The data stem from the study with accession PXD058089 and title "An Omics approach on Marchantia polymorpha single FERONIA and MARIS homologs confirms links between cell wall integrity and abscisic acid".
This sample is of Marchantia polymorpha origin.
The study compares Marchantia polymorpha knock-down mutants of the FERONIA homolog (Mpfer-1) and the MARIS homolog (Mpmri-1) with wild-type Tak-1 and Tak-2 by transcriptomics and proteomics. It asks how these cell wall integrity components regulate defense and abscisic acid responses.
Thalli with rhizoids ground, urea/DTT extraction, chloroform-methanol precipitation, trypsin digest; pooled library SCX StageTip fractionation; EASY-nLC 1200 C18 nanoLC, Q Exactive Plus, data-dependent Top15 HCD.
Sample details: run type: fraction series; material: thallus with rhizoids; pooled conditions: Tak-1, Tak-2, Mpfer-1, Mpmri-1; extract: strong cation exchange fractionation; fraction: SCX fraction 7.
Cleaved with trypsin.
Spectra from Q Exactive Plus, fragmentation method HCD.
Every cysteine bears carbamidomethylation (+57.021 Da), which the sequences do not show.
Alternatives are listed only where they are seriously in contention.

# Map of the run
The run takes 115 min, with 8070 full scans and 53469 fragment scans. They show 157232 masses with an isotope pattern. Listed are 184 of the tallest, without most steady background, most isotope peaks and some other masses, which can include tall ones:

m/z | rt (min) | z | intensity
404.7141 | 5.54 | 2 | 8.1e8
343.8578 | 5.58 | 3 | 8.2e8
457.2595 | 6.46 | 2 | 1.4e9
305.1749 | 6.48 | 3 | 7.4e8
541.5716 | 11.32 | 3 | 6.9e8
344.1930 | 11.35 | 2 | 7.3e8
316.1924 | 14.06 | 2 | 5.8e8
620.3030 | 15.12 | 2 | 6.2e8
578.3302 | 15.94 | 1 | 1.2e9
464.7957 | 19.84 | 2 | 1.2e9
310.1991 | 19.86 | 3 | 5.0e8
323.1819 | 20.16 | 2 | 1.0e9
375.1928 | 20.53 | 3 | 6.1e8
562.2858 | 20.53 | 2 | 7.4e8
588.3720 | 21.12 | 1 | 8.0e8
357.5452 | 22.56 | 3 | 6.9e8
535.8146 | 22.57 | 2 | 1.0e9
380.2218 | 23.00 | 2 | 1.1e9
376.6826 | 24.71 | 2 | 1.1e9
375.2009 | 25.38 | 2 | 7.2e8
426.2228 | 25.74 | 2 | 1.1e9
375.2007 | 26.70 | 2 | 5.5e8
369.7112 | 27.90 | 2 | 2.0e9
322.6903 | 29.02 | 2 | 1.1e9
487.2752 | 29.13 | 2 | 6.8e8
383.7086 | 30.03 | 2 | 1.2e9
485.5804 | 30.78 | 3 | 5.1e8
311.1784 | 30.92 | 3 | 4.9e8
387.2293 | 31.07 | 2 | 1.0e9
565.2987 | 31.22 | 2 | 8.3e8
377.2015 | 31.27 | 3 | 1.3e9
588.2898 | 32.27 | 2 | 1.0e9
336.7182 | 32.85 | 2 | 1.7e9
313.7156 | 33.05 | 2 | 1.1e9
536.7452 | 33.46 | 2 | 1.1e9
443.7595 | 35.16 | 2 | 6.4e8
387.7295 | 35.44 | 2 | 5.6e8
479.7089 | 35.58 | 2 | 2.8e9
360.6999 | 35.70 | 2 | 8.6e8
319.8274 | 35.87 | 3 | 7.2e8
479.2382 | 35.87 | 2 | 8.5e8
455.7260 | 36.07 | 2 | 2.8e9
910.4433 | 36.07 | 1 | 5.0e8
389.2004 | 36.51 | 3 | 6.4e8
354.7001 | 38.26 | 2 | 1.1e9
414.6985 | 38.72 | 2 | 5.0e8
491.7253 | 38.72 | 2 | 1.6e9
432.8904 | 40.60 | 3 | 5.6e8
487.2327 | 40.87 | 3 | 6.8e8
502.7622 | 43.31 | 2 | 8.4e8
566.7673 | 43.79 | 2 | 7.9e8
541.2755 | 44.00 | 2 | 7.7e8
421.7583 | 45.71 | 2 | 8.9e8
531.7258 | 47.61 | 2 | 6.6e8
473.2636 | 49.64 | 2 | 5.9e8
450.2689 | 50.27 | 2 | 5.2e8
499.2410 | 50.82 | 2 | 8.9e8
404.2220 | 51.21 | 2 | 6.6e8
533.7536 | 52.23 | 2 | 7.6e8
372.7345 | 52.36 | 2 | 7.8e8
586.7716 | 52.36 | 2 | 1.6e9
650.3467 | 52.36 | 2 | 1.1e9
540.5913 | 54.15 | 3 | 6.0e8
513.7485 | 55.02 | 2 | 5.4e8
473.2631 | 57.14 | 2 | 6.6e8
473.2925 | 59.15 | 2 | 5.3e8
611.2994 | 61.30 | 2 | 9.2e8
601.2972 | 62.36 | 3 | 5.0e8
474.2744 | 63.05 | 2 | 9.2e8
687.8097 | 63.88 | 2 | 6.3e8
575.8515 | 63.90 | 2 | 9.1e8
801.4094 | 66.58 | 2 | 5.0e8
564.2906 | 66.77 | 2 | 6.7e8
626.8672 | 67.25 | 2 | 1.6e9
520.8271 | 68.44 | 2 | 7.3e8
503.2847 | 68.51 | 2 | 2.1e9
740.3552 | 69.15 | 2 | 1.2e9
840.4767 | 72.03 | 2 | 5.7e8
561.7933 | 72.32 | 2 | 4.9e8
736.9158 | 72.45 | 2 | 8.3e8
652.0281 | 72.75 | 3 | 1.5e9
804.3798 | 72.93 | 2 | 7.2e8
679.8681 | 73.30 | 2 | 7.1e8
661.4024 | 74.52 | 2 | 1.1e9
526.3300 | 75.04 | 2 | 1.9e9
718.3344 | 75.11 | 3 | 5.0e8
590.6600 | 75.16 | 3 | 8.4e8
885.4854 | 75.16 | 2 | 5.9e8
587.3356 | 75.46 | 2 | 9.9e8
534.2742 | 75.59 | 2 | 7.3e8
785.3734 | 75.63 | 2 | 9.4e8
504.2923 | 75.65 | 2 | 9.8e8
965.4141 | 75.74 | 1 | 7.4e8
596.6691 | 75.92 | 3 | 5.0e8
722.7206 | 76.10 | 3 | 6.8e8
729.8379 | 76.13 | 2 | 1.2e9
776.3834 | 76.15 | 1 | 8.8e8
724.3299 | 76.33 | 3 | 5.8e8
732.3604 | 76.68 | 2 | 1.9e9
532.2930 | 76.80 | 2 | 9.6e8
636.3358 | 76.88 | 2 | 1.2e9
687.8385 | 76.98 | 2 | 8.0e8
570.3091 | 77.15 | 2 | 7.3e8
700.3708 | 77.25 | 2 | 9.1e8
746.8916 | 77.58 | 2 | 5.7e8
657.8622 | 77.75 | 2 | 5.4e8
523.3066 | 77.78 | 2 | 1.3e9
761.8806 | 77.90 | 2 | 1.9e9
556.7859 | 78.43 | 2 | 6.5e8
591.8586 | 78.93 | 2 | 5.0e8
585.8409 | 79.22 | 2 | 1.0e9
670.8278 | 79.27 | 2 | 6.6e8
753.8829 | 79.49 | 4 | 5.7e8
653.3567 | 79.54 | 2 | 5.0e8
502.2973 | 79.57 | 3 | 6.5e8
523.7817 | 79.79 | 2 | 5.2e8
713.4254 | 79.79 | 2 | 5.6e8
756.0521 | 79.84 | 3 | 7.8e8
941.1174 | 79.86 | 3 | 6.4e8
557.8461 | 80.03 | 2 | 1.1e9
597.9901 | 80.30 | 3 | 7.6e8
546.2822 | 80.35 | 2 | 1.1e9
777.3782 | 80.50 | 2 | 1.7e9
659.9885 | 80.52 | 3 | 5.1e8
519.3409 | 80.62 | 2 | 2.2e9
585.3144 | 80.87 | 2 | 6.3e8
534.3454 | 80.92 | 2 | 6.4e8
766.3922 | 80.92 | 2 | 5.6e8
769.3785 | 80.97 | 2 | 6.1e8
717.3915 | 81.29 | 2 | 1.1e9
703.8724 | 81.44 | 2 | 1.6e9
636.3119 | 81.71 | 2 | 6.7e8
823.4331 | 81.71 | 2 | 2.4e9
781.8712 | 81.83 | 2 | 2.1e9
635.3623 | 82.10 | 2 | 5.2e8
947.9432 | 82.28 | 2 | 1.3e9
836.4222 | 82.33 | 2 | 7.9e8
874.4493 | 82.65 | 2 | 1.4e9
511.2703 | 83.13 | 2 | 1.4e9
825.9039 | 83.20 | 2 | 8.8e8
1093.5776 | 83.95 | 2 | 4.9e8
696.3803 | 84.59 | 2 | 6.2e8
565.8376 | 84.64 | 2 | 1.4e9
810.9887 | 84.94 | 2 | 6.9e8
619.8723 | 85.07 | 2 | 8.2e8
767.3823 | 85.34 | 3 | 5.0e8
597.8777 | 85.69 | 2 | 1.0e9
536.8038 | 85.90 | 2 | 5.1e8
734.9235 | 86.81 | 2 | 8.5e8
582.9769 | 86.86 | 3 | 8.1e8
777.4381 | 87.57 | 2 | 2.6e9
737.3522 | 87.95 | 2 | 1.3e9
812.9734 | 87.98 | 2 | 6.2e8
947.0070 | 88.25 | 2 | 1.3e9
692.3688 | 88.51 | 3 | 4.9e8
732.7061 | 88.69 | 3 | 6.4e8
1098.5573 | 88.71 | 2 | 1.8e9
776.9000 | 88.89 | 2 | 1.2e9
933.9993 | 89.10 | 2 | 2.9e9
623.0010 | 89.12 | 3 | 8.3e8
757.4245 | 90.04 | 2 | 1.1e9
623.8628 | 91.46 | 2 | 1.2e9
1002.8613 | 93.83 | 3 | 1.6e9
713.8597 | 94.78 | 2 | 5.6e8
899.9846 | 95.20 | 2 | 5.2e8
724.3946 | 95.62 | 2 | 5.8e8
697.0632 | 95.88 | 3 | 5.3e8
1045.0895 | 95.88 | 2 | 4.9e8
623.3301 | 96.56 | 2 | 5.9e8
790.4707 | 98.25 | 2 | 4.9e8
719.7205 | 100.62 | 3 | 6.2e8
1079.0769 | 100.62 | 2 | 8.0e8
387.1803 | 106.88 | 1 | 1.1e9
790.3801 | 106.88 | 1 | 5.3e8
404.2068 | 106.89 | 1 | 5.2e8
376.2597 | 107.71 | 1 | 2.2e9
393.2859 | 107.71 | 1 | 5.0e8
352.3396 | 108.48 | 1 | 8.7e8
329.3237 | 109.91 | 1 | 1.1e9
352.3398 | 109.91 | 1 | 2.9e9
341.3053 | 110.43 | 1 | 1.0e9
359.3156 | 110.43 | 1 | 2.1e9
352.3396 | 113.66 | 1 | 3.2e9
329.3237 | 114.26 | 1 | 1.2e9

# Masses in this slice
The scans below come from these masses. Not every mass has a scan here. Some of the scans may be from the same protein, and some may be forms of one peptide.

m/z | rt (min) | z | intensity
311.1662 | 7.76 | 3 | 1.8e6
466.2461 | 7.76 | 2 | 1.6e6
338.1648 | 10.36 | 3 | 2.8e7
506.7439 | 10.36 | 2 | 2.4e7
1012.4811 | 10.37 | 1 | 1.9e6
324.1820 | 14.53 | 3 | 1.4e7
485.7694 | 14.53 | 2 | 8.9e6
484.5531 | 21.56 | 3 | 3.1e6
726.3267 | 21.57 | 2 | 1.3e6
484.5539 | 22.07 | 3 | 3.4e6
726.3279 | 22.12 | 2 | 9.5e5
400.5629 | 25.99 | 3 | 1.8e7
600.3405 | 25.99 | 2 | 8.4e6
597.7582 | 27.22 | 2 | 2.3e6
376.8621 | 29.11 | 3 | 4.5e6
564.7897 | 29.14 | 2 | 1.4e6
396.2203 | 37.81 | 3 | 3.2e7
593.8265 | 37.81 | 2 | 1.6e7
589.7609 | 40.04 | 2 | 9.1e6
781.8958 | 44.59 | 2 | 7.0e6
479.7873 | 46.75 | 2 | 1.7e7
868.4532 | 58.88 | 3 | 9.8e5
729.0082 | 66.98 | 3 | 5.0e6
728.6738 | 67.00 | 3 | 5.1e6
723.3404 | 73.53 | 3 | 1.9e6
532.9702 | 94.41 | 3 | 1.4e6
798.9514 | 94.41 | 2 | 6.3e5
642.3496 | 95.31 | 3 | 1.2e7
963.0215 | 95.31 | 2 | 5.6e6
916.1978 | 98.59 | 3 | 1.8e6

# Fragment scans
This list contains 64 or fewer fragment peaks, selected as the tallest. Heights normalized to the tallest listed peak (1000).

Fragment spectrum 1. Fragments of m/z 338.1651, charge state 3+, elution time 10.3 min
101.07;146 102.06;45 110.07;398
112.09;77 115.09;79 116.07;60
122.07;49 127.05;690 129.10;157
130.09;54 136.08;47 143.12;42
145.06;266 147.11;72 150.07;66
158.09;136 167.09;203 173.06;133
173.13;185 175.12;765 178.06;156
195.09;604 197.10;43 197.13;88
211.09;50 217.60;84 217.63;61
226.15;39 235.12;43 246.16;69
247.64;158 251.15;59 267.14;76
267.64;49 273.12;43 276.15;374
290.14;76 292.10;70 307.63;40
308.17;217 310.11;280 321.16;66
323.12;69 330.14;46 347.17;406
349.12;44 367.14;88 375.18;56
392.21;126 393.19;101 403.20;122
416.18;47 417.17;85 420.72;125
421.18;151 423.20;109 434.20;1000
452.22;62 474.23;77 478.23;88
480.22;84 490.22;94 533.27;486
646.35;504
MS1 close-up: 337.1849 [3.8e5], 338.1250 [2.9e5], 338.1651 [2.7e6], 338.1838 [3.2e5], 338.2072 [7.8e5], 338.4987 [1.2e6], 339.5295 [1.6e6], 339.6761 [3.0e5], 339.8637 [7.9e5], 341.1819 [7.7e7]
Fragment matches: y1 +R = 175.12 | y2 +D = 290.14 | y3 +G = 347.17 | y4 +S = 434.20 | y4++ = 217.60 | y5 +V = 533.27 | y6 +L = 646.35 | y7++ +H = 392.21 | y8++ +G = 420.72 | y9++ +D = 478.23 | b2 +GD = 173.06 | b4 +GH = 367.14 | b5 +L = 480.22 | y1-NH3 = 158.09 | y2-NH3 = 273.12 | y3-NH3 = 330.14 | y4-H2O = 416.18 | y4-NH3 = 417.17 | b4-H2O = 349.12 | a2 = 145.06 | a5 = 452.22 | internal-GH-CO = 167.09 | internal-GH = 195.09 | internal-HL = 251.15 | internal-GHL = 308.17 | internal-DGH = 310.11 | internal-DGHL = 423.20 | imm H = 110.07 | imm R-NH3 = 112.09
Call: GDGHLVSGDR
Est. probability: 99%
Next best: none

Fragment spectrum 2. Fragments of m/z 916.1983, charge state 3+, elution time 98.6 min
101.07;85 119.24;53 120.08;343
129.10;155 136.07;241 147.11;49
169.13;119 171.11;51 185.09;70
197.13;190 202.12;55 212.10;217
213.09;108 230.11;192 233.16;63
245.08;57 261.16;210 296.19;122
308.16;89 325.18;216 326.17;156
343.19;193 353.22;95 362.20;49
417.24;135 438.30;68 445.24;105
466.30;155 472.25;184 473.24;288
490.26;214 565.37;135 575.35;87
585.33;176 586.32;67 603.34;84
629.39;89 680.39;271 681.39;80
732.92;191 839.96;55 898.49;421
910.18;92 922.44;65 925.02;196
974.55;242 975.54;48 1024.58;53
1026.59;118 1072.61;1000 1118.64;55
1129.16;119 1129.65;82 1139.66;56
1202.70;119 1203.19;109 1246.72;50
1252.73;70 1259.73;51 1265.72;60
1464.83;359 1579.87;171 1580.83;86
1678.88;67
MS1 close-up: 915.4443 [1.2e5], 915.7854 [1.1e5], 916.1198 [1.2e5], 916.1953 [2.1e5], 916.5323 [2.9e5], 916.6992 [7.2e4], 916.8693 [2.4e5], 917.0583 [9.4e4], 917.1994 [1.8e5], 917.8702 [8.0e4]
Fragment matches: y1 +K = 147.11 | y2 +N = 261.16 | y4 +GV = 417.24 | y6 +LV = 629.39 | y9 +PGD = 898.49 | y10 +K = 1026.59 | y11 +L = 1139.66 | y14 +PDI = 1464.83 | y14++ = 732.92 | y15 +D = 1579.87 | y18++ +GLV = 925.02 | y19++ +V = 974.55 | y21++ +PV = 1072.61 | y22++ +L = 1129.16 | y23++ +F = 1202.70 | b2 +QT = 230.11 | b3 +I = 343.19 | b4 +F = 490.26 | b5 +L = 603.34 | y1-H2O = 129.10 | b2-H2O = 212.10 | b2-NH3 = 213.09 | b3-H2O = 325.18 | b3-NH3 = 326.17 | b4-H2O = 472.25 | b4-NH3 = 473.24 | b5-H2O = 585.33 | b5-NH3 = 586.32 | b12-NH3 = 1265.72 | a1 = 101.07 | a2 = 202.12 | a5 = 575.35 | precursor-H2O+++ = 910.18 | internal-PV-CO = 169.13 | internal-GL = 171.11 | internal-PV = 197.13 | internal-PVV = 296.19 | internal-PVVG = 353.22 | internal-TIF = 362.20 | internal-PVVGL = 466.30 | internal-PVVGLV = 565.37 | imm F = 120.08
Call: QTIFLPVVGLVDPDILKPGDLVGVNK
Est. probability: 99%
Next best: none

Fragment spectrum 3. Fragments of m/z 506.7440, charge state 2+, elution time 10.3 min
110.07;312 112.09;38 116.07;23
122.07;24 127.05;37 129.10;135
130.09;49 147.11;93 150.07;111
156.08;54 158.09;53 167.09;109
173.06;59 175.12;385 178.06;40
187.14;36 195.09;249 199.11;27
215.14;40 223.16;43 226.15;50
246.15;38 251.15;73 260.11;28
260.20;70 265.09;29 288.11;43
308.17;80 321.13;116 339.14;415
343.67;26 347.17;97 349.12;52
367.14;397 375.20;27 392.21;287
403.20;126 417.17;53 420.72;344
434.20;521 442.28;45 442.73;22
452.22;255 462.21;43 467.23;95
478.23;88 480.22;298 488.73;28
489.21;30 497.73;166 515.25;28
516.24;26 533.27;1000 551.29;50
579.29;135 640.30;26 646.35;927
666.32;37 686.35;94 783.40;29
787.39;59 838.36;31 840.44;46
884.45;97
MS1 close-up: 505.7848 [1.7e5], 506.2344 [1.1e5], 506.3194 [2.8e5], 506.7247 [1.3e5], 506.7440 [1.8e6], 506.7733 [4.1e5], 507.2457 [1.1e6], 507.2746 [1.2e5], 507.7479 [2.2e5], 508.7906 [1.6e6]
Same neutral mass as scan 1, in a different charge state and at about the same time. The peaks in common include scan 1's y1, y3, y4, y5, y6, y7++, y8++ and y9++.
Fragment matches: y1 +R = 175.12 | y3 +GD = 347.17 | y4 +S = 434.20 | y5 +V = 533.27 | y6 +L = 646.35 | y7 +H = 783.40 | y7++ = 392.21 | y8 +G = 840.44 | y8++ = 420.72 | y9++ +D = 478.23 | b2 +GD = 173.06 | b4 +GH = 367.14 | b5 +L = 480.22 | b6 +V = 579.29 | b7 +S = 666.32 | b9 +GD = 838.36 | y1-NH3 = 158.09 | y4-NH3 = 417.17 | y5-H2O = 515.25 | y5-NH3 = 516.24 | b4-H2O = 349.12 | b5-H2O = 462.21 | a4 = 339.14 | a5 = 452.22 | a6 = 551.29 | precursor-H2O++ = 497.73 | internal-GH-CO = 167.09 | internal-GH = 195.09 | internal-HL-CO = 223.16 | internal-HL = 251.15 | internal-GHL = 308.17 | imm H = 110.07 | imm R-NH3 = 112.09
Call: GDGHLVSGDR
Est. probability: 99%
Next best: none

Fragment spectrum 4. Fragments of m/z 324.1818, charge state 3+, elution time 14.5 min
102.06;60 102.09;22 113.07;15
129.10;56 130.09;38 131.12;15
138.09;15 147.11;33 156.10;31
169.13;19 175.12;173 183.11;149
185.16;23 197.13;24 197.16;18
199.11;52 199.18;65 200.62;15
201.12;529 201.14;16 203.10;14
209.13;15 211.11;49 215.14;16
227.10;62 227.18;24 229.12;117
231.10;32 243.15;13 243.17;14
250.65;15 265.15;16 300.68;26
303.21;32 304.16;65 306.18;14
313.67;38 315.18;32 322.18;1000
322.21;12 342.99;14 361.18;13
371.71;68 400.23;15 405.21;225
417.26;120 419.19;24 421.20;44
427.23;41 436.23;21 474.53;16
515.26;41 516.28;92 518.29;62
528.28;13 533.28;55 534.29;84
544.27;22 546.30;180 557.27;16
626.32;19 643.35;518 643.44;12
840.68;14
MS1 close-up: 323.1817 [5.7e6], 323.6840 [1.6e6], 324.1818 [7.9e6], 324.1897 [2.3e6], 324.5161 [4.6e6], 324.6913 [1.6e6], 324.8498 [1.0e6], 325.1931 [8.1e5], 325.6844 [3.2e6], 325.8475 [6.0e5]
Fragment matches: y1 +R = 175.12 | y2 +K = 303.21 | y3 +N = 417.26 | y3++ = 209.13 | y4 +E = 546.30 | y5 +P = 643.35 | y5++ = 322.18 | y6++ +V = 371.71 | b2 +VE = 229.12 | y3-NH3 = 400.23 | y3-NH3++ = 200.62 | y4-H2O = 528.28 | y5-NH3 = 626.32 | y5-NH3++ = 313.67 | y7-H2O++ = 427.23 | b2-H2O = 211.11 | a2 = 201.12 | internal-VP-CO = 169.13 | internal-VP = 197.13 | internal-PE-CO = 199.11 | internal-PE = 227.10 | internal-NK = 243.15 | imm E = 102.06
Call: VEVPENKR
Est. probability: 99%
Next best: none

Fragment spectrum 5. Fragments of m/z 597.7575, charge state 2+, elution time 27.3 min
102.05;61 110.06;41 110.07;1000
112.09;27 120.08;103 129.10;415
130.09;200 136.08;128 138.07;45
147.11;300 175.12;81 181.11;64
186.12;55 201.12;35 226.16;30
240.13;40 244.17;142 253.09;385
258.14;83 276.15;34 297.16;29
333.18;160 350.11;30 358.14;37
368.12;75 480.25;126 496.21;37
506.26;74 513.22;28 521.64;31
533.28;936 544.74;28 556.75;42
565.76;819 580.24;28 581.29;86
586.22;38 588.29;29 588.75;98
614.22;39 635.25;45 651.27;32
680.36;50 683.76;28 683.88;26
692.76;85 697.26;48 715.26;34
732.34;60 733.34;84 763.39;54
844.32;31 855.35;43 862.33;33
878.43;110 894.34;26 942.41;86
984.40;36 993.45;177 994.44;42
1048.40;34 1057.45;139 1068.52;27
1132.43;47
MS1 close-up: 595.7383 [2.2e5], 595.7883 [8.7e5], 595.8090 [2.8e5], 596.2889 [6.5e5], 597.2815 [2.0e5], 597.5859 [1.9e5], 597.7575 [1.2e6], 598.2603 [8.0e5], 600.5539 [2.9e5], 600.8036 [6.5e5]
Fragment matches: y1 +K = 147.11 | y2 +E = 276.15 | y3 +G = 333.18 | y4 +F = 480.25 | y5 +T = 581.29 | y6 +V = 680.36 | y8 +DM[Oxidation] = 942.41 | y9 +D = 1057.45 | b2 +HD = 253.09 | b3 +D = 368.12 | b5 +M[Oxidation]V = 614.22 | b6 +T = 715.26 | b6++ = 358.14 | b7 +F = 862.33 | b9 +GE = 1048.40 | y1-H2O = 129.10 | y1-NH3 = 130.09 | y2-H2O = 258.14 | y9-CH4SO = 993.45 | b3-H2O = 350.11 | b6-CH4SO = 651.27 | b6-H2O = 697.26 | b7-H2O = 844.32 | b8-CH4SO = 855.35 | b9-CH4SO = 984.40 | a5 = 586.22 | precursor-CH4SO++ = 565.76 | precursor-H2O++ = 588.75 | internal-VT = 201.12 | imm E = 102.05 | imm H = 110.07 | imm F = 120.08
Call: HDDM[Oxidation]VTFGEK
Est. probability: 99%
Next best: none

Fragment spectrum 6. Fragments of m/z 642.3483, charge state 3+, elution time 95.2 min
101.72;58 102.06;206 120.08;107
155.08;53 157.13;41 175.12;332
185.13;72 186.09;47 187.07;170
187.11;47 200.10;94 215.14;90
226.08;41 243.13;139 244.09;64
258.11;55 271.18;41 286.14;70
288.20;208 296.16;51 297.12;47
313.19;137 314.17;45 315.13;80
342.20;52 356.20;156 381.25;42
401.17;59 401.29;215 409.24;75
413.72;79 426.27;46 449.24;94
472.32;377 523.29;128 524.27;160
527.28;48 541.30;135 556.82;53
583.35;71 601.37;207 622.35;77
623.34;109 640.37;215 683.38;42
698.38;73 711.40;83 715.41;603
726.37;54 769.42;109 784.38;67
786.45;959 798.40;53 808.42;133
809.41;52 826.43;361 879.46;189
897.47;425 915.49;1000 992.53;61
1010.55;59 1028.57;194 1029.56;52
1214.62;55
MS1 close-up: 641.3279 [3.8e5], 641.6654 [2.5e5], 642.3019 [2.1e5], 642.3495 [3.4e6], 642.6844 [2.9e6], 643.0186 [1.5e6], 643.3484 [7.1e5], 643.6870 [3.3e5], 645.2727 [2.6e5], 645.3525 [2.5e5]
Fragment matches: y1 +R = 175.12 | y2 +I = 288.20 | y3 +L = 401.29 | y4 +A = 472.32 | y5 +E = 601.37 | y6 +N = 715.41 | y7 +A = 786.45 | y8 +E = 915.49 | y9 +L = 1028.57 | b2 +QA = 200.10 | b3 +L = 313.19 | b4 +L = 426.27 | b5 +D = 541.30 | b6 +V = 640.37 | b7 +A = 711.40 | b8 +D = 826.43 | b9 +A = 897.47 | b10 +L = 1010.55 | y2-NH3 = 271.18 | y5-H2O = 583.35 | y6-NH3 = 698.38 | y7-NH3 = 769.42 | b3-NH3 = 296.16 | b4-NH3 = 409.24 | b5-H2O = 523.29 | b5-NH3 = 524.27 | b6-H2O = 622.35 | b6-NH3 = 623.34 | b8-H2O = 808.42 | b9-H2O = 879.46 | internal-AL-CO = 157.13 | internal-AL = 185.13 | internal-AN = 186.09 | internal-AD = 187.07 | internal-LE-CO = 215.14 | internal-NE-H2O = 226.08 | internal-LE = 243.13 | internal-NE = 244.09 | internal-ADA = 258.11 | internal-DVA = 286.14 | internal-EAN-H2O = 297.12 | internal-ALE = 314.17 | internal-EAN = 315.13 | internal-LLD = 342.20 | internal-DVAD = 401.17 | imm E = 102.06
Call: QALLDVADALEANEALIR
Est. probability: 99%
Next best: none

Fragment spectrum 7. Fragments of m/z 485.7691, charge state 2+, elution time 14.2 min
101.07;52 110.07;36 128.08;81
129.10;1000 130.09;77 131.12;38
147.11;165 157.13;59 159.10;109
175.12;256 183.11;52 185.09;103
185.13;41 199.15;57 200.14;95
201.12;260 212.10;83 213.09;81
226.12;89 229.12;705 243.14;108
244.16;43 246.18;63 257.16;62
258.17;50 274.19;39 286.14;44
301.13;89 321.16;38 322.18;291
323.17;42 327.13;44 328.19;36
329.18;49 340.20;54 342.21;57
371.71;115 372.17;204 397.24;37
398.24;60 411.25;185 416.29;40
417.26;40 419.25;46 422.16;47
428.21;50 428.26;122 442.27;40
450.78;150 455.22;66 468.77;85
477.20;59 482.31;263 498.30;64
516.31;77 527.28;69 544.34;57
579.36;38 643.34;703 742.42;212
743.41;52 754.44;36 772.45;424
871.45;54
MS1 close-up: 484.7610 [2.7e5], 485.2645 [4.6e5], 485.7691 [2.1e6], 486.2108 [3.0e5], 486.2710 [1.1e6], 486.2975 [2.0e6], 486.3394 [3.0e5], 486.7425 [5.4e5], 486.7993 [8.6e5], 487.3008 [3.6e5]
The same neutral mass as scan 4, at another charge and at about the same time. Shared peaks include scan 4's b2, y1, y3, y5++ and y6++.
Fragment matches: y1 +R = 175.12 | y3 +NK = 417.26 | y5++ +PE = 322.18 | y6 +V = 742.42 | y6++ = 371.71 | y7 +E = 871.45 | b2 +VE = 229.12 | b3 +V = 328.19 | a2 = 201.12
Call: VEVPENKR
Est. probability: 99%
Next best: none
Probable co-eluting peptide: AKEVQAVVK (2+), giving y1 = 147.11 | b2 = 200.14 | y2 = 246.18 | b3 = 329.18 | y4 = 416.29 | y5 = 544.34 | y7 = 772.45

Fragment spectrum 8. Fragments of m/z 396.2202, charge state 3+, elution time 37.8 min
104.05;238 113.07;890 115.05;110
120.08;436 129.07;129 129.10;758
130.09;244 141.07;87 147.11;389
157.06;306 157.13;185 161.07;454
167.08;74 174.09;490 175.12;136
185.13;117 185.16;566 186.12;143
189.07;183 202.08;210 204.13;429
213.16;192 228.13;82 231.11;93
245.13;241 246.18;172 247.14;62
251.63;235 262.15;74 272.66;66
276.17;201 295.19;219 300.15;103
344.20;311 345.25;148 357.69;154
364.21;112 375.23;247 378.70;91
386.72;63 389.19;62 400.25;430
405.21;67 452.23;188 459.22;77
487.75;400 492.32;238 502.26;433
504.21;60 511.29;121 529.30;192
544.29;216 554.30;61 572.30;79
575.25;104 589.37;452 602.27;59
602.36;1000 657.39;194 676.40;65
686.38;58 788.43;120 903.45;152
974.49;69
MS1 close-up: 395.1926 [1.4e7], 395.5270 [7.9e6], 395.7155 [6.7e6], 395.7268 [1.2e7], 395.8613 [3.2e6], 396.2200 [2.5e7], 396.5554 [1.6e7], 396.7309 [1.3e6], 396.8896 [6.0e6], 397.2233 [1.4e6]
Fragment matches: y1 +K = 147.11 | y2 +G = 204.13 | y4 +PV = 400.25 | y5 +E = 529.30 | y6 +K = 657.39 | y7 +M = 788.43 | y8 +D = 903.45 | y8++ = 452.23 | y9 +A = 974.49 | y9++ = 487.75 | y10++ +L = 544.29 | b2 +VL = 213.16 | y1-H2O = 129.10 | y1-NH3 = 130.09 | y2-H2O = 186.12 | y5-H2O = 511.29 | a2 = 185.16 | internal-LAD = 300.15 | internal-MKE = 389.19 | internal-DMKE = 504.21 | imm M = 104.05
Call: VLADMKEPVGK
Est. probability: 99%
Next best: none

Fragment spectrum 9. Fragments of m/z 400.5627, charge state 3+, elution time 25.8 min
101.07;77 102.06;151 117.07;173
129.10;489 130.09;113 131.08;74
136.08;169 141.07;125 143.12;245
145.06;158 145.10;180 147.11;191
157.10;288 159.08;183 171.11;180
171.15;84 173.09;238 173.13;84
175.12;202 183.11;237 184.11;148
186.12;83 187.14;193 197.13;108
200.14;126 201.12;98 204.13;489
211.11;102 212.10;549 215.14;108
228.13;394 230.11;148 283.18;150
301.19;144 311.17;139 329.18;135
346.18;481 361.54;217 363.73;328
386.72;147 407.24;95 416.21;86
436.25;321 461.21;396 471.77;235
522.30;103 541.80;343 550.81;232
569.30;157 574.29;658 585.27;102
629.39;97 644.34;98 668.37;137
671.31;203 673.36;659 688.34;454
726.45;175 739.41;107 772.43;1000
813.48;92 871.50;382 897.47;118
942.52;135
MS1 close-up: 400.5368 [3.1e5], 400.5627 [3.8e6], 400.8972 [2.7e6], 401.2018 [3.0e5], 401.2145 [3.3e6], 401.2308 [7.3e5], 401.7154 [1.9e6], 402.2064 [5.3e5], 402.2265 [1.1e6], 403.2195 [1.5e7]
Fragment matches: y1 +K = 147.11 | y2 +G = 204.13 | y4 +PD = 416.21 | y6 +TR = 673.36 | y7 +V = 772.43 | y7++ = 386.72 | y8 +V = 871.50 | y8++ = 436.25 | y9++ +A = 471.77 | y10++ +T = 522.30 | y11++ +G = 550.81 | b2 +VG = 157.10 | b4 +TA = 329.18 | y1-NH3 = 130.09 | y2-H2O = 186.12 | y11-H2O++ = 541.80 | b4-H2O = 311.17 | a2 = 129.10 | a4 = 301.19 | internal-GTA-H2O = 212.10 | internal-GTA = 230.11
Call: VGTAVVTRPDGK
Est. probability: 99%
Next best: none

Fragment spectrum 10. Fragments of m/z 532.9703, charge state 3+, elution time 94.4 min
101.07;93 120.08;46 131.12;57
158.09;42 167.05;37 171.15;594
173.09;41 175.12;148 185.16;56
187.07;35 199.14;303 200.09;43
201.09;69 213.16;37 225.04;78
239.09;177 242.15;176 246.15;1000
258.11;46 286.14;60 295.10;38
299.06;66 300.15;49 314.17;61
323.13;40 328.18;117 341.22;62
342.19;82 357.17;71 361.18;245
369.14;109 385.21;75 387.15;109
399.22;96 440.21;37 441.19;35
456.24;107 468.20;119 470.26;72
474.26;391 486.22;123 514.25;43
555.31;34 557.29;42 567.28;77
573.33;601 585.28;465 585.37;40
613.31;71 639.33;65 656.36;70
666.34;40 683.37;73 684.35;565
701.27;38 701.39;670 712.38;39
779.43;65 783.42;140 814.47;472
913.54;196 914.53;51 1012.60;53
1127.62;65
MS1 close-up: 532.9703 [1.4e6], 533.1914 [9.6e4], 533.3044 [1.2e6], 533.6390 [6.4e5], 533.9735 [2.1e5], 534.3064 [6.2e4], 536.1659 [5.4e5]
Fragment matches: y1 +R = 175.12 | y2 +A = 246.15 | y3 +D = 361.18 | y4 +L = 474.26 | y5 +V = 573.33 | y6 +Q = 701.39 | y7 +I = 814.47 | y8 +V = 913.54 | y9 +V = 1012.60 | y10 +D = 1127.62 | b2 +VV = 199.14 | b3 +E = 328.18 | b4 +A = 399.22 | b5 +A = 470.26 | b6 +D = 585.28 | b7 +V = 684.35 | b8 +V = 783.42 | y1-NH3 = 158.09 | y6-H2O = 683.37 | y6-H2O++ = 342.19 | y10-H2O++ = 555.31 | b6-H2O = 567.28 | b7-H2O = 666.34 | a2 = 171.15 | a6 = 557.29 | a7 = 656.36 | internal-EA-CO = 173.09 | internal-VI-CO = 185.16 | internal-AD = 187.07 | internal-EA = 201.09 | internal-VI = 213.16 | internal-IQ = 242.15 | internal-AAD = 258.11 | internal-ADV = 286.14 | internal-VEA = 300.15 | internal-DVV = 314.17 | internal-VIQ = 341.22 | internal-AADV = 357.17 | internal-ADVV = 385.21 | internal-EAAD = 387.15 | internal-QVLD = 456.24 | imm Q = 101.07
Call: VVEAADVVIQVLDAR
Est. probability: 99%
Next best: none

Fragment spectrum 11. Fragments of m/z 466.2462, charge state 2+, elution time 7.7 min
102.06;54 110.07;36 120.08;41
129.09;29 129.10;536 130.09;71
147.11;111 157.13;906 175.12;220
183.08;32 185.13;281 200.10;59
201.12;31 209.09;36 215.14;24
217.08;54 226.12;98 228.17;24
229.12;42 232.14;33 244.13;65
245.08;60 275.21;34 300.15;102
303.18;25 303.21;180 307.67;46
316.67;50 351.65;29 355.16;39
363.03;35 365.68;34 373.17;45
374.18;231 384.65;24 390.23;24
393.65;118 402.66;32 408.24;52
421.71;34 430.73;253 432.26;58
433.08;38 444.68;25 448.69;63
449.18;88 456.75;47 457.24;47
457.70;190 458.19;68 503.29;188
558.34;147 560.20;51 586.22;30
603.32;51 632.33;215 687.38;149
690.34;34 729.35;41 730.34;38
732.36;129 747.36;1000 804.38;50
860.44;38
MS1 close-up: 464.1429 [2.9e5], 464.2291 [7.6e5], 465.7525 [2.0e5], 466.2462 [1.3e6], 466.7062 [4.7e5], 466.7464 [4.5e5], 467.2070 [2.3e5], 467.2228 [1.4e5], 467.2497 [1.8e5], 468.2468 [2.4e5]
Fragment matches: y1 +R = 175.12 | y2 +K = 303.21 | y3 +E = 432.26 | y4 +A = 503.29 | y5 +E = 632.33 | y5++ = 316.67 | y6 +D = 747.36 | y6++ = 374.18 | y7 +L = 860.44 | y7++ = 430.73 | b2 +AL = 185.13 | b3 +D = 300.15 | y5-H2O++ = 307.67 | y6-H2O = 729.35 | y6-NH3 = 730.34 | y6-NH3++ = 365.68 | a2 = 157.13 | precursor-H2O++ = 457.24 | internal-LD-CO = 201.12 | internal-DE-CO = 217.08 | internal-LD = 229.12 | internal-DE = 245.08 | imm E = 102.06
Call: ALDEAEKR
Est. probability: 99%
Next best: none

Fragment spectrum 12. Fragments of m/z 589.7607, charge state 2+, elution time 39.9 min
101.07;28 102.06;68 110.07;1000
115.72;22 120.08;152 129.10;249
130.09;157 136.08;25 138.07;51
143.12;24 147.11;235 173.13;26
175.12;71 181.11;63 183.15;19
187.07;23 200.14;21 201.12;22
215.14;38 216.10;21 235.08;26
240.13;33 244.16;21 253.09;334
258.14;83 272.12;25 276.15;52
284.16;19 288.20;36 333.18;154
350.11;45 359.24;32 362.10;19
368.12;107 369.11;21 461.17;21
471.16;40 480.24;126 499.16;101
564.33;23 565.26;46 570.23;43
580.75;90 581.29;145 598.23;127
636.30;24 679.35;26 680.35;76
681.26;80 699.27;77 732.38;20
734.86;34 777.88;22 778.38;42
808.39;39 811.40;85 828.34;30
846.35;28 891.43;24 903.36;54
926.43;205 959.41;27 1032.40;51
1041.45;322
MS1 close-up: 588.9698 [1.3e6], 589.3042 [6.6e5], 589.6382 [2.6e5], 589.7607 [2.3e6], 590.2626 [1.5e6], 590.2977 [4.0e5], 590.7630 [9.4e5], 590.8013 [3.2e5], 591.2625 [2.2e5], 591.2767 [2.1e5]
Compared with scan 5, this peptide measures about 15.99 Da lighter. The peaks in common include that scan's b2, b3, y1, y2, y3, y4, y5 and y6. Moved by the same mass: scan 5's b5 to 598.23, b6 to 699.27, b7 to 846.35, b9 to 1032.40, y8 to 926.43.
Fragment matches: y1 +K = 147.11 | y2 +E = 276.15 | y3 +G = 333.18 | y4 +F = 480.24 | y5 +T = 581.29 | y6 +V = 680.35 | y7 +M = 811.40 | y8 +D = 926.43 | y9 +D = 1041.45 | b2 +HD = 253.09 | b3 +D = 368.12 | b4 +M = 499.16 | b5 +V = 598.23 | b6 +T = 699.27 | b7 +F = 846.35 | b8 +G = 903.36 | b9 +E = 1032.40 | y1-H2O = 129.10 | y1-NH3 = 130.09 | y2-H2O = 258.14 | b2-H2O = 235.08 | b3-H2O = 350.11 | b6-H2O = 681.26 | b7-H2O = 828.34 | a4 = 471.16 | a5 = 570.23 | precursor-H2O++ = 580.75 | internal-VT-CO = 173.13 | internal-GE = 187.07 | internal-VT = 201.12 | internal-DDM = 362.10 | internal-DDMV = 461.17 | imm E = 102.06 | imm H = 110.07 | imm F = 120.08
Call: HDDMVTFGEK
Est. probability: 99%
Next best: none

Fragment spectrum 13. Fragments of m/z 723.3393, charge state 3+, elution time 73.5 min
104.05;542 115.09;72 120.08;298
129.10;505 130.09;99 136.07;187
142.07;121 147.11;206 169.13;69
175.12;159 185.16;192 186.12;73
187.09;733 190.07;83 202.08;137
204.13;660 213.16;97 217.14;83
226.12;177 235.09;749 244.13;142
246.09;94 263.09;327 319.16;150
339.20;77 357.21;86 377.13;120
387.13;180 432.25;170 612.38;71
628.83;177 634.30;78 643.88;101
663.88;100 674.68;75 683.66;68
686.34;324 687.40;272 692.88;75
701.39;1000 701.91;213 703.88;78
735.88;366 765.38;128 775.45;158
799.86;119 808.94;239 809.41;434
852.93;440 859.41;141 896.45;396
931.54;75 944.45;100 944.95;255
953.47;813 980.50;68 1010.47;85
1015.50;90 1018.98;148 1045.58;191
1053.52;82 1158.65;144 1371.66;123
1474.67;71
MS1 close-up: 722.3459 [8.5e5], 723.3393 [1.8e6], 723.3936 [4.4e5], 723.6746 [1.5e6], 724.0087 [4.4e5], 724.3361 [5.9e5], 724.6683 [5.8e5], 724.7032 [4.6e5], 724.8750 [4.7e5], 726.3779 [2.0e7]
Fragment matches: y1 +K = 147.11 | y2 +G = 204.13 | y3 +D = 319.16 | y4 +L = 432.25 | y6 +SD = 634.30 | y8 +PQ = 859.41 | y9 +R = 1015.50 | y11++ +LQ = 628.83 | y12 +D = 1371.66 | y12++ = 686.34 | y13++ +V = 735.88 | y14++ +F = 809.41 | y15++ +S = 852.93 | y16++ +S = 896.45 | y17++ +N = 953.47 | y18++ +M = 1018.98 | b2 +MM = 263.09 | b3 +N = 377.13 | y1-H2O = 129.10 | y1-NH3 = 130.09 | y2-H2O = 186.12 | y17-H2O++ = 944.45 | y17-NH3++ = 944.95 | y18-NH3++ = 1010.47 | a2 = 235.09 | internal-NS = 202.08 | internal-PQ = 226.12 | internal-MN = 246.09 | imm M = 104.05 | imm F = 120.08
Call: MMNSSFVDLQRPQSDLDGK
Est. probability: 99%
Next best: none

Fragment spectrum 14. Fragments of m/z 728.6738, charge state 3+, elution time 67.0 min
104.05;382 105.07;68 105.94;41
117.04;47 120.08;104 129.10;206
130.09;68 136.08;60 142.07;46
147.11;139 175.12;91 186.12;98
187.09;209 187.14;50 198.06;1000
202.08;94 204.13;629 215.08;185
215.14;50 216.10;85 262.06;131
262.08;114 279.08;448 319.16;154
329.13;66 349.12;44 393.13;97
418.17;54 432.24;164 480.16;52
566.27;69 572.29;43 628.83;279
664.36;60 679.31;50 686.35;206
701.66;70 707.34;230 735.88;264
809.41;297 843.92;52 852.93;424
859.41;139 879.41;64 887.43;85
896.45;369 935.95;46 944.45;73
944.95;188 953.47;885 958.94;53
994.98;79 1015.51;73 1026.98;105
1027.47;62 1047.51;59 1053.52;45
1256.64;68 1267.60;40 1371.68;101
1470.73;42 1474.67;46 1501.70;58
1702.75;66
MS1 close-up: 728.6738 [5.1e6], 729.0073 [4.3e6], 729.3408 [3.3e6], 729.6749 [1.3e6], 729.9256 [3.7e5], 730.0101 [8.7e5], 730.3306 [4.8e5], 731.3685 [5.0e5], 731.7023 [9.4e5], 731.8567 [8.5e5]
Relative to scan 13, this peptide measures about 16.00 Da heavier. The peaks in common include that scan's y11++, y12, y12++, y13++, y14++, y15++, y16++ and y17++. Moved by the same mass, divided by the ion's charge: that scan's b3 to 393.13, y18++ to 1026.98.
Fragment matches: y1 +K = 147.11 | y2 +G = 204.13 | y3 +D = 319.16 | y4 +L = 432.24 | y8 = 859.41 | y9 +R = 1015.51 | y10++ +Q = 572.29 | y11++ +L = 628.83 | y12 +D = 1371.68 | y12++ = 686.35 | y13++ +V = 735.88 | y14++ +F = 809.41 | y15++ +S = 852.93 | y16++ +S = 896.45 | y17++ +N = 953.47 | y18++ +M[Oxidation] = 1026.98 | b2 +MM[Oxidation] = 279.08 | b3 +N = 393.13 | b4 +S = 480.16 | y1-H2O = 129.10 | y1-NH3 = 130.09 | y2-H2O = 186.12 | y15-H2O++ = 843.92 | y16-H2O++ = 887.43 | y17-H2O++ = 944.45 | y17-NH3++ = 944.95 | y18-CH4SO++ = 994.98 | b2-CH4SO = 215.08 | b3-CH4SO = 329.13 | precursor-CH4SO+++ = 707.34 | internal-NS = 202.08 | internal-QS = 216.10 | internal-M[Oxidation]N = 262.08 | internal-M[Oxidation]NS = 349.12 | imm M = 104.05 | imm F = 120.08
Call: MM[Oxidation]NSSFVDLQRPQSDLDGK
Est. probability: 95%
Next best: none

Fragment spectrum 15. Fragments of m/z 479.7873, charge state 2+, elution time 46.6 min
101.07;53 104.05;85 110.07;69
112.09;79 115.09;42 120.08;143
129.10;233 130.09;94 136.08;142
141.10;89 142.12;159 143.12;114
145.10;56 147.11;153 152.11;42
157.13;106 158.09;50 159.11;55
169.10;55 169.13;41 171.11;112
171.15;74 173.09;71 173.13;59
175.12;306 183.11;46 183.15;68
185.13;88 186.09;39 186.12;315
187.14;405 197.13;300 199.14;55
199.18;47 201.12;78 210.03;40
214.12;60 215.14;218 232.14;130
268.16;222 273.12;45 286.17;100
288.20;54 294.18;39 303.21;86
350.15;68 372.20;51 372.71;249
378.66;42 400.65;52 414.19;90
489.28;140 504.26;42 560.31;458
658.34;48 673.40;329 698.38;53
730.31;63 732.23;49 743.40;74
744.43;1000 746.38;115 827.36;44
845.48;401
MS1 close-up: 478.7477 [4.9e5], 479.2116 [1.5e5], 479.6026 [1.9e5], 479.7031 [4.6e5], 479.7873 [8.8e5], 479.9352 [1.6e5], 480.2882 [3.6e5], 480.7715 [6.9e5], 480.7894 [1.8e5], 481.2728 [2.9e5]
Fragment matches: y1 +R = 175.12 | y2 +I = 288.20 | y4 +NS = 489.28 | y5 +A = 560.31 | y6 +L = 673.40 | y7 +A = 744.43 | y8 +T = 845.48 | b2 +IT = 215.14 | b3 +A = 286.17 | y1-NH3 = 158.09 | b2-H2O = 197.13 | b3-H2O = 268.16 | a2 = 187.14 | internal-TA-CO = 145.10 | internal-AL-CO = 157.13 | internal-TA = 173.09 | internal-SI-CO = 173.13 | internal-SI-H2O = 183.11 | internal-AL = 185.13 | internal-AN = 186.09 | internal-SI = 201.12 | internal-ANS = 273.12 | imm R-NH3 = 112.09
Call: ITALANSIR
Est. probability: 99%
Next best: none

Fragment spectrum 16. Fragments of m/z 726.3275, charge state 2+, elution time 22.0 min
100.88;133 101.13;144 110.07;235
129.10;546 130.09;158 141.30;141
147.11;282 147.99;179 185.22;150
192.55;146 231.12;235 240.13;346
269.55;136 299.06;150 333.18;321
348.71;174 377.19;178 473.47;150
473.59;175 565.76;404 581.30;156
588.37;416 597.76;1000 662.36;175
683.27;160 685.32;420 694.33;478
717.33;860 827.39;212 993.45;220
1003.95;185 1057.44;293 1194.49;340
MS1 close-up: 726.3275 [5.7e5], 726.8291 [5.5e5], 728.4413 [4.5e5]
Against scan 5, this peptide measures about 257.14 Da heavier. Shared peaks include scan 5's y1, y3, y5 and y9.
Fragment matches: y1 +K = 147.11 | y3 +GE = 333.18 | y5 +TF = 581.30 | y7 +M[Oxidation]V = 827.39 | y9 +DD = 1057.44 | y10 +H = 1194.49 | y10++ = 597.76 | y1-H2O = 129.10 | y1-NH3 = 130.09 | y6-H2O = 662.36 | y9-CH4SO = 993.45 | y10-CH4SO++ = 565.76 | b2-H2O = 240.13 | b3-H2O = 377.19 | precursor-CH4SO++ = 694.33 | precursor-H2O++ = 717.33 | imm H = 110.07
Call: EKHDDM[Oxidation]VTFGEK
Est. probability: 99%
Next best: none

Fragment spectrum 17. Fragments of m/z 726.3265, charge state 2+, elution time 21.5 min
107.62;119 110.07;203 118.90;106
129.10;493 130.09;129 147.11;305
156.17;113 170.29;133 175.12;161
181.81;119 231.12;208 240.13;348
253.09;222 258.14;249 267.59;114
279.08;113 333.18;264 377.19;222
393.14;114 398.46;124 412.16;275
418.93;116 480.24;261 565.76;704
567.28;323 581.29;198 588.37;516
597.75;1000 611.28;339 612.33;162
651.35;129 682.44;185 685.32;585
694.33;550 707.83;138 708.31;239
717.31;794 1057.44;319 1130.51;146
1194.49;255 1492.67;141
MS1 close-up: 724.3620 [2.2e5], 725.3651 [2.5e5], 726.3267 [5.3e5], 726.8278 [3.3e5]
The same precursor as scan 16. Recurring here: that scan's y1, y3, y5, y9, y10 and y10++.
Fragment matches: y1 +K = 147.11 | y3 +GE = 333.18 | y4 +F = 480.24 | y5 +T = 581.29 | y9 = 1057.44 | y10 +H = 1194.49 | y10++ = 597.75 | b2 +EK = 258.14 | y1-H2O = 129.10 | y1-NH3 = 130.09 | y10-CH4SO = 1130.51 | y10-CH4SO++ = 565.76 | b2-H2O = 240.13 | b3-H2O = 377.19 | precursor-CH4SO++ = 694.33 | precursor-H2O++ = 717.31 | internal-HD = 253.09 | imm H = 110.07
Call: EKHDDM[Oxidation]VTFGEK
Est. probability: 99%
Next best: none

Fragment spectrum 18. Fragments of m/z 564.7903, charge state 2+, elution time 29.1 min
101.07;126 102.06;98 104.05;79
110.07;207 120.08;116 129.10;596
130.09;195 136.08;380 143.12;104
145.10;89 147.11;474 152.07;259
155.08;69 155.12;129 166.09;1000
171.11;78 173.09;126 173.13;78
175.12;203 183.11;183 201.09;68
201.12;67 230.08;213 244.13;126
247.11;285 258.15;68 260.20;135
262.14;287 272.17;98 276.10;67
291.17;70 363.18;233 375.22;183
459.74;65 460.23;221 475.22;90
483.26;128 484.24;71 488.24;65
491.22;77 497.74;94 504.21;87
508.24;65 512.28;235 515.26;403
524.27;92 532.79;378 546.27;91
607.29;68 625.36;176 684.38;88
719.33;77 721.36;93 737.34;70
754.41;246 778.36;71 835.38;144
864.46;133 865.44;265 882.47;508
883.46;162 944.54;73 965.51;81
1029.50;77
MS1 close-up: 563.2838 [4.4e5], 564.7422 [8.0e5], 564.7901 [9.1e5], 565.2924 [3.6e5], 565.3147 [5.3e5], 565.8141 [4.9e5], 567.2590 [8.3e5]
Fragment matches: y1 +K = 147.11 | y2 +D = 262.14 | y3 +L = 375.22 | y4 +H = 512.28 | y5 +I = 625.36 | y6 +E = 754.41 | y7 +Q = 882.47 | y8 +M[Oxidation] = 1029.50 | y8++ = 515.26 | b2 +VM[Oxidation] = 247.11 | b4 +QE = 504.21 | y1-H2O = 129.10 | y1-NH3 = 130.09 | y2-H2O = 244.13 | y7-H2O = 864.46 | y7-NH3 = 865.44 | y8-CH4SO = 965.51 | y8-CH4SO++ = 483.26 | b2-CH4SO = 183.11 | precursor-CH4SO++ = 532.79 | imm Q = 101.07 | imm E = 102.06 | imm M = 104.05 | imm H = 110.07
Call: VM[Oxidation]QEIHLDK
Est. probability: 99%
Next best: none

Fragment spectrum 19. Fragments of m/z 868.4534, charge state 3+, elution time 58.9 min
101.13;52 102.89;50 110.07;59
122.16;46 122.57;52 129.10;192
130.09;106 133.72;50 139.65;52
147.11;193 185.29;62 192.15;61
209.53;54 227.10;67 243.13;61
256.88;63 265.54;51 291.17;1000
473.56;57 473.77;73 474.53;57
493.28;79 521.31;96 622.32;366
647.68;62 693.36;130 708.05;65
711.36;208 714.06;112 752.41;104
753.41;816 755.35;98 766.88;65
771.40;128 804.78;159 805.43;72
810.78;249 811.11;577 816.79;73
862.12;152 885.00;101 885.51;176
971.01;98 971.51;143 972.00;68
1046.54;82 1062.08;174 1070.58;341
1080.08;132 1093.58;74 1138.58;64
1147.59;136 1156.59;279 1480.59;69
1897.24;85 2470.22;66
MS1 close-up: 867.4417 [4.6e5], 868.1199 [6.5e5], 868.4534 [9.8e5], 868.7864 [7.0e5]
Fragment matches: -
Call: unidentified

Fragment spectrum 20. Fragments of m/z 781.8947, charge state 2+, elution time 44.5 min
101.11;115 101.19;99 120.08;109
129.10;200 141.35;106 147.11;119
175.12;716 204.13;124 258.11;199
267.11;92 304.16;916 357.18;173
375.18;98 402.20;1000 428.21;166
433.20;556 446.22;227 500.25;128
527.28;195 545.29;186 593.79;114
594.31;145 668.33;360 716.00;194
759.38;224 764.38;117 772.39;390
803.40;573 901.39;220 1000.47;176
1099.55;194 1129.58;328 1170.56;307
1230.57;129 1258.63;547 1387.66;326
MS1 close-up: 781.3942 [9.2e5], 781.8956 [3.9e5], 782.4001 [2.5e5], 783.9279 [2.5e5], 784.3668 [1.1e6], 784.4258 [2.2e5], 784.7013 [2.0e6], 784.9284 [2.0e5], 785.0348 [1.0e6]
Fragment matches: y1 +R = 175.12 | y2 +E = 304.16 | y3 +E = 433.20 | y6 +VRD = 803.40 | y10++ = 594.31 | b5 = 446.22 | b6 +V = 545.29 | b8 +VD = 759.38 | b11 +VRD = 1129.58 | b12 +E = 1258.63 | b13 +E = 1387.66 | y7-NH3 = 901.39 | y8-NH3 = 1000.47 | y8-H2O++ = 500.25 | y9-NH3 = 1099.55 | y10-NH3 = 1170.56 | b3-H2O = 258.11 | b4-H2O = 357.18 | b5-H2O = 428.21 | b6-H2O = 527.28 | precursor-H2O++ = 772.39
Call: SSTVAVVDVRDEER picked at isotope +1
Est. probability: 99%
Next best: none

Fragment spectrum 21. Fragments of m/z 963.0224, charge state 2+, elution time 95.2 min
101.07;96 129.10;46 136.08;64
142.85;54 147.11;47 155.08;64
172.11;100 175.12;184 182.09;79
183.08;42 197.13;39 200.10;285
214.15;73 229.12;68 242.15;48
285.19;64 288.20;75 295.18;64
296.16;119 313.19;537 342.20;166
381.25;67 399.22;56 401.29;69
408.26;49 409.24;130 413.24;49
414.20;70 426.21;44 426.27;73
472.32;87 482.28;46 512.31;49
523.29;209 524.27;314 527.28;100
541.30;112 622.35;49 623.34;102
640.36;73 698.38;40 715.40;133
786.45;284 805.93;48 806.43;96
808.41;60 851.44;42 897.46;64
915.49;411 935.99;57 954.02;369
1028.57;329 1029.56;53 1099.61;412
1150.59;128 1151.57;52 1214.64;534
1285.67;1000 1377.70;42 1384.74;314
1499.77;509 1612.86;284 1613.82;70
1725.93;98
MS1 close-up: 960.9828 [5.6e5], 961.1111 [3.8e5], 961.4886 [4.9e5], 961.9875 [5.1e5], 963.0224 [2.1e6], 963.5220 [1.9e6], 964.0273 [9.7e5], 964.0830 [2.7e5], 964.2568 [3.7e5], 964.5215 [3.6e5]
The same neutral mass as scan 6, at another charge and at about the same time. The peaks in common include that scan's y1, y2, y3, y4, y6, y7, y8 and y9.
Fragment matches: y1 +R = 175.12 | y2 +I = 288.20 | y3 +L = 401.29 | y4 +A = 472.32 | y6 +NE = 715.40 | y7 +A = 786.45 | y8 +E = 915.49 | y9 +L = 1028.57 | y10 +A = 1099.61 | y11 +D = 1214.64 | y12 +A = 1285.67 | y13 +V = 1384.74 | y14 +D = 1499.77 | y15 +L = 1612.86 | y16 +L = 1725.93 | b2 +QA = 200.10 | b3 +L = 313.19 | b4 +L = 426.27 | b5 +D = 541.30 | b6 +V = 640.36 | b9 +ADA = 897.46 | y6-NH3 = 698.38 | b2-H2O = 182.09 | b2-NH3 = 183.08 | b3-H2O = 295.18 | b3-NH3 = 296.16 | b4-H2O = 408.26 | b4-NH3 = 409.24 | b5-H2O = 523.29 | b5-NH3 = 524.27 | b6-H2O = 622.35 | b6-NH3 = 623.34 | b8-H2O = 808.41 | a1 = 101.07 | a2 = 172.11 | a3 = 285.19 | precursor-H2O++ = 954.02 | internal-LD = 229.12 | internal-LLD = 342.20 | internal-LDVA = 399.22 | internal-ALLD = 413.24
Call: QALLDVADALEANEALIR
Est. probability: 99%
Next best: none

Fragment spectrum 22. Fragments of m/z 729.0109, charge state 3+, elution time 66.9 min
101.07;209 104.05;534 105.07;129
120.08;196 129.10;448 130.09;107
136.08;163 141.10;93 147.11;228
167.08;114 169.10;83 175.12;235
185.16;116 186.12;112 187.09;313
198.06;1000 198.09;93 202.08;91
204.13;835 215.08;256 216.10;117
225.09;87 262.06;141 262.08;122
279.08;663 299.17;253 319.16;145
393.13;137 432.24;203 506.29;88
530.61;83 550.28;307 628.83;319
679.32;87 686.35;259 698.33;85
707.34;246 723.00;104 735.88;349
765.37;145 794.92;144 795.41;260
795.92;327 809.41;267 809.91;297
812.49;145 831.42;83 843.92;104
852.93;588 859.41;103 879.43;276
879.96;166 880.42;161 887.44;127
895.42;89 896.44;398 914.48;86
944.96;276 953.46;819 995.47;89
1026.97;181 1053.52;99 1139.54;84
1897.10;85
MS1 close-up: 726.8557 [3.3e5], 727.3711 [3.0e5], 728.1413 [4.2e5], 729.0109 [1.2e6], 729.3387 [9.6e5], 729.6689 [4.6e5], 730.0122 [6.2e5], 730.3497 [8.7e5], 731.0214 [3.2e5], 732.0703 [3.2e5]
Fragment matches: y1 +K = 147.11 | y2 +G = 204.13 | y3 +D = 319.16 | y4 +L = 432.24 | y8 = 859.41 | y11++ +LQR = 628.83 | y12++ +D = 686.35 | y13++ +V = 735.88 | y14++ +F = 809.41 | y15++ +S = 852.93 | y16++ +S = 896.44 | y17++ +N = 953.46 | y18++ +M[Oxidation] = 1026.97 | b2 +MM[Oxidation] = 279.08 | b3 +N = 393.13 | y1-H2O = 129.10 | y1-NH3 = 130.09 | y2-H2O = 186.12 | y15-H2O++ = 843.92 | y16-H2O++ = 887.44 | y17-NH3++ = 944.96 | b2-CH4SO = 215.08 | precursor-CH4SO+++ = 707.34 | precursor-NH3+++ = 723.00 | internal-QS-H2O = 198.09 | internal-NS = 202.08 | internal-QS = 216.10 | internal-M[Oxidation]N = 262.08 | imm Q = 101.07 | imm M = 104.05 | imm F = 120.08 | y14++ 13C = 809.91
Call: MM[Oxidation]NSSFVDLQRPQSDLDGK picked at isotope +1
Est. probability: 90%
Next best: M[Oxidation]MNSSFVDLQRPQSDLDGK picked at isotope +1 (confidence 10%)

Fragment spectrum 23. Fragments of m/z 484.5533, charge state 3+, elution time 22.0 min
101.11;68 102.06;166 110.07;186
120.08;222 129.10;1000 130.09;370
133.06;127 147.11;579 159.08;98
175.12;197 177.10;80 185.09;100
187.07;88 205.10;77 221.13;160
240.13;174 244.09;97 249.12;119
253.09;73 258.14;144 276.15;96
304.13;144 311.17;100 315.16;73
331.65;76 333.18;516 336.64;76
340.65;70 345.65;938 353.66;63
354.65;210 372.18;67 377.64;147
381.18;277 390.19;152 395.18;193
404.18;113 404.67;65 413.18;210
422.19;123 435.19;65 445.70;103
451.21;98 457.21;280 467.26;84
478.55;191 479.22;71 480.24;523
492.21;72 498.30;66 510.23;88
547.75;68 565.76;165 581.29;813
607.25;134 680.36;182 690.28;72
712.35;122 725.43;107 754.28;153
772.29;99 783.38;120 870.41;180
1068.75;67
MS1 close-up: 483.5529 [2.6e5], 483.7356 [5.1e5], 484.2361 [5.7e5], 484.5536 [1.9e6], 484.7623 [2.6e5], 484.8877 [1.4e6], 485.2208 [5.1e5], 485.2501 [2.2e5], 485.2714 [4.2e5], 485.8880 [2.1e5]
Same neutral mass as scan 17, at another charge. Recurring here: scan 17's b2, y1, y3, y4 and y5.
Fragment matches: y1 +K = 147.11 | y2 +E = 276.15 | y3 +G = 333.18 | y4 +F = 480.24 | y5 +T = 581.29 | y6 +V = 680.36 | b2 +EK = 258.14 | b4 +HD = 510.23 | b6 +DM[Oxidation] = 772.29 | y1-H2O = 129.10 | y1-NH3 = 130.09 | y3-H2O = 315.16 | b2-H2O = 240.13 | b4-H2O = 492.21 | b5-H2O = 607.25 | b5-H2O++ = 304.13 | b6-H2O = 754.28 | b6-H2O++ = 377.64 | a1 = 102.06 | precursor-H2O+++ = 478.55 | internal-GE-CO = 159.08 | internal-FG-CO = 177.10 | internal-GE = 187.07 | internal-FG = 205.10 | internal-TF-CO = 221.13 | internal-TF = 249.12 | internal-HD = 253.09 | internal-TFGE = 435.19 | imm K = 101.11 | imm H = 110.07 | imm F = 120.08
Call: EKHDDM[Oxidation]VTFGEK
Est. probability: 99%
Next best: none

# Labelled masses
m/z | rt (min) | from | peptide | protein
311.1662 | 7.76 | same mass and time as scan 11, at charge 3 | ALDEAEKR | CP-type G domain-containing protein (A0A176VR49)
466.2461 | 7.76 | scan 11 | ALDEAEKR | CP-type G domain-containing protein (A0A176VR49)
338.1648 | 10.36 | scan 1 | GDGHLVSGDR | Uncharacterized protein (A0A176WD93)
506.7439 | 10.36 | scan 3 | GDGHLVSGDR | Uncharacterized protein (A0A176WD93)
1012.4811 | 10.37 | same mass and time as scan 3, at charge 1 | GDGHLVSGDR | Uncharacterized protein (A0A176WD93)
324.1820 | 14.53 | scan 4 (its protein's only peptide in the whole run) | VEVPENKR | Plastid ribosomal protein L19 (A0AAF6AWT1) (rests on one peptide)
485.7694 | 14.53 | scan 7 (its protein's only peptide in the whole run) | VEVPENKR | Plastid ribosomal protein L19 (A0AAF6AWT1) (rests on one peptide)
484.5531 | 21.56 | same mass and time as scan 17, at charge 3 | EKHDDM[Oxidation]VTFGEK | Uncharacterized protein (A0A176WD93)
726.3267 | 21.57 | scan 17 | EKHDDM[Oxidation]VTFGEK | Uncharacterized protein (A0A176WD93)
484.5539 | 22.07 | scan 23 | EKHDDM[Oxidation]VTFGEK | Uncharacterized protein (A0A176WD93)
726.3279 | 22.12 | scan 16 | EKHDDM[Oxidation]VTFGEK | Uncharacterized protein (A0A176WD93)
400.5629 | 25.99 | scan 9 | VGTAVVTRPDGK | Uncharacterized protein (A0A176WD93)
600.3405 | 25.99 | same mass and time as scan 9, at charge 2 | VGTAVVTRPDGK | Uncharacterized protein (A0A176WD93)
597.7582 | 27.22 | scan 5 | HDDM[Oxidation]VTFGEK | Uncharacterized protein (A0A176WD93)
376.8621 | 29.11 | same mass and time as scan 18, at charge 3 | VM[Oxidation]QEIHLDK | CP-type G domain-containing protein (A0A176VR49)
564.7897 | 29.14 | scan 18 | VM[Oxidation]QEIHLDK | CP-type G domain-containing protein (A0A176VR49)
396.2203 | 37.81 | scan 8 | VLADMKEPVGK | Uncharacterized protein (A0A176WD93)
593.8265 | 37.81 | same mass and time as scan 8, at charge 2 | VLADMKEPVGK | Uncharacterized protein (A0A176WD93)
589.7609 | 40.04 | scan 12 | HDDMVTFGEK | Uncharacterized protein (A0A176WD93)
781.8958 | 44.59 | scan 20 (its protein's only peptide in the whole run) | SSTVAVVDVRDEER picked at isotope +1 | arsenate reductase (glutathione/glutaredoxin) (A0A176W7K0) (rests on one peptide)
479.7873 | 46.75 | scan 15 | ITALANSIR | Uncharacterized protein (A0A176WD93)
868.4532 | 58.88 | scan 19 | unknown | -
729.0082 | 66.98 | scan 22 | MM[Oxidation]NSSFVDLQRPQSDLDGK picked at isotope +1 (site uncertain) | Uncharacterized protein (A0A176WD93)
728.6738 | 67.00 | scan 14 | MM[Oxidation]NSSFVDLQRPQSDLDGK | Uncharacterized protein (A0A176WD93)
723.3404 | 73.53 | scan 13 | MMNSSFVDLQRPQSDLDGK | Uncharacterized protein (A0A176WD93)
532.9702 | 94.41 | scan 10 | VVEAADVVIQVLDAR | CP-type G domain-containing protein (A0A176VR49)
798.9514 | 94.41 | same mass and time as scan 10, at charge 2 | VVEAADVVIQVLDAR | CP-type G domain-containing protein (A0A176VR49)
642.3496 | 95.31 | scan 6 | QALLDVADALEANEALIR | Uncharacterized protein (A0A176WD93)
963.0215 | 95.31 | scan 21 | QALLDVADALEANEALIR | Uncharacterized protein (A0A176WD93)
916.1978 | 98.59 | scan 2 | QTIFLPVVGLVDPDILKPGDLVGVNK | AAA+ ATPase domain-containing protein (A0A176WJA4)

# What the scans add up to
- Scans 1, 3, 5, 6, 8, 9, 12, 13, 14, 15, 16, 17, 21, 22 and 23: 8 peptides of Uncharacterized protein (AXG93_4201s1430, A0A176WD93). These scans cover residues 196-207, 250-268, 395-406, 494-511, 541-560 and 870-879 of its 909 residues.
- Scans 10, 11 and 18: 3 peptides of CP-type G domain-containing protein (AXG93_4697s1010, A0A176VR49). These scans cover residues 74-81, 152-166 and 313-321 of its 520 residues.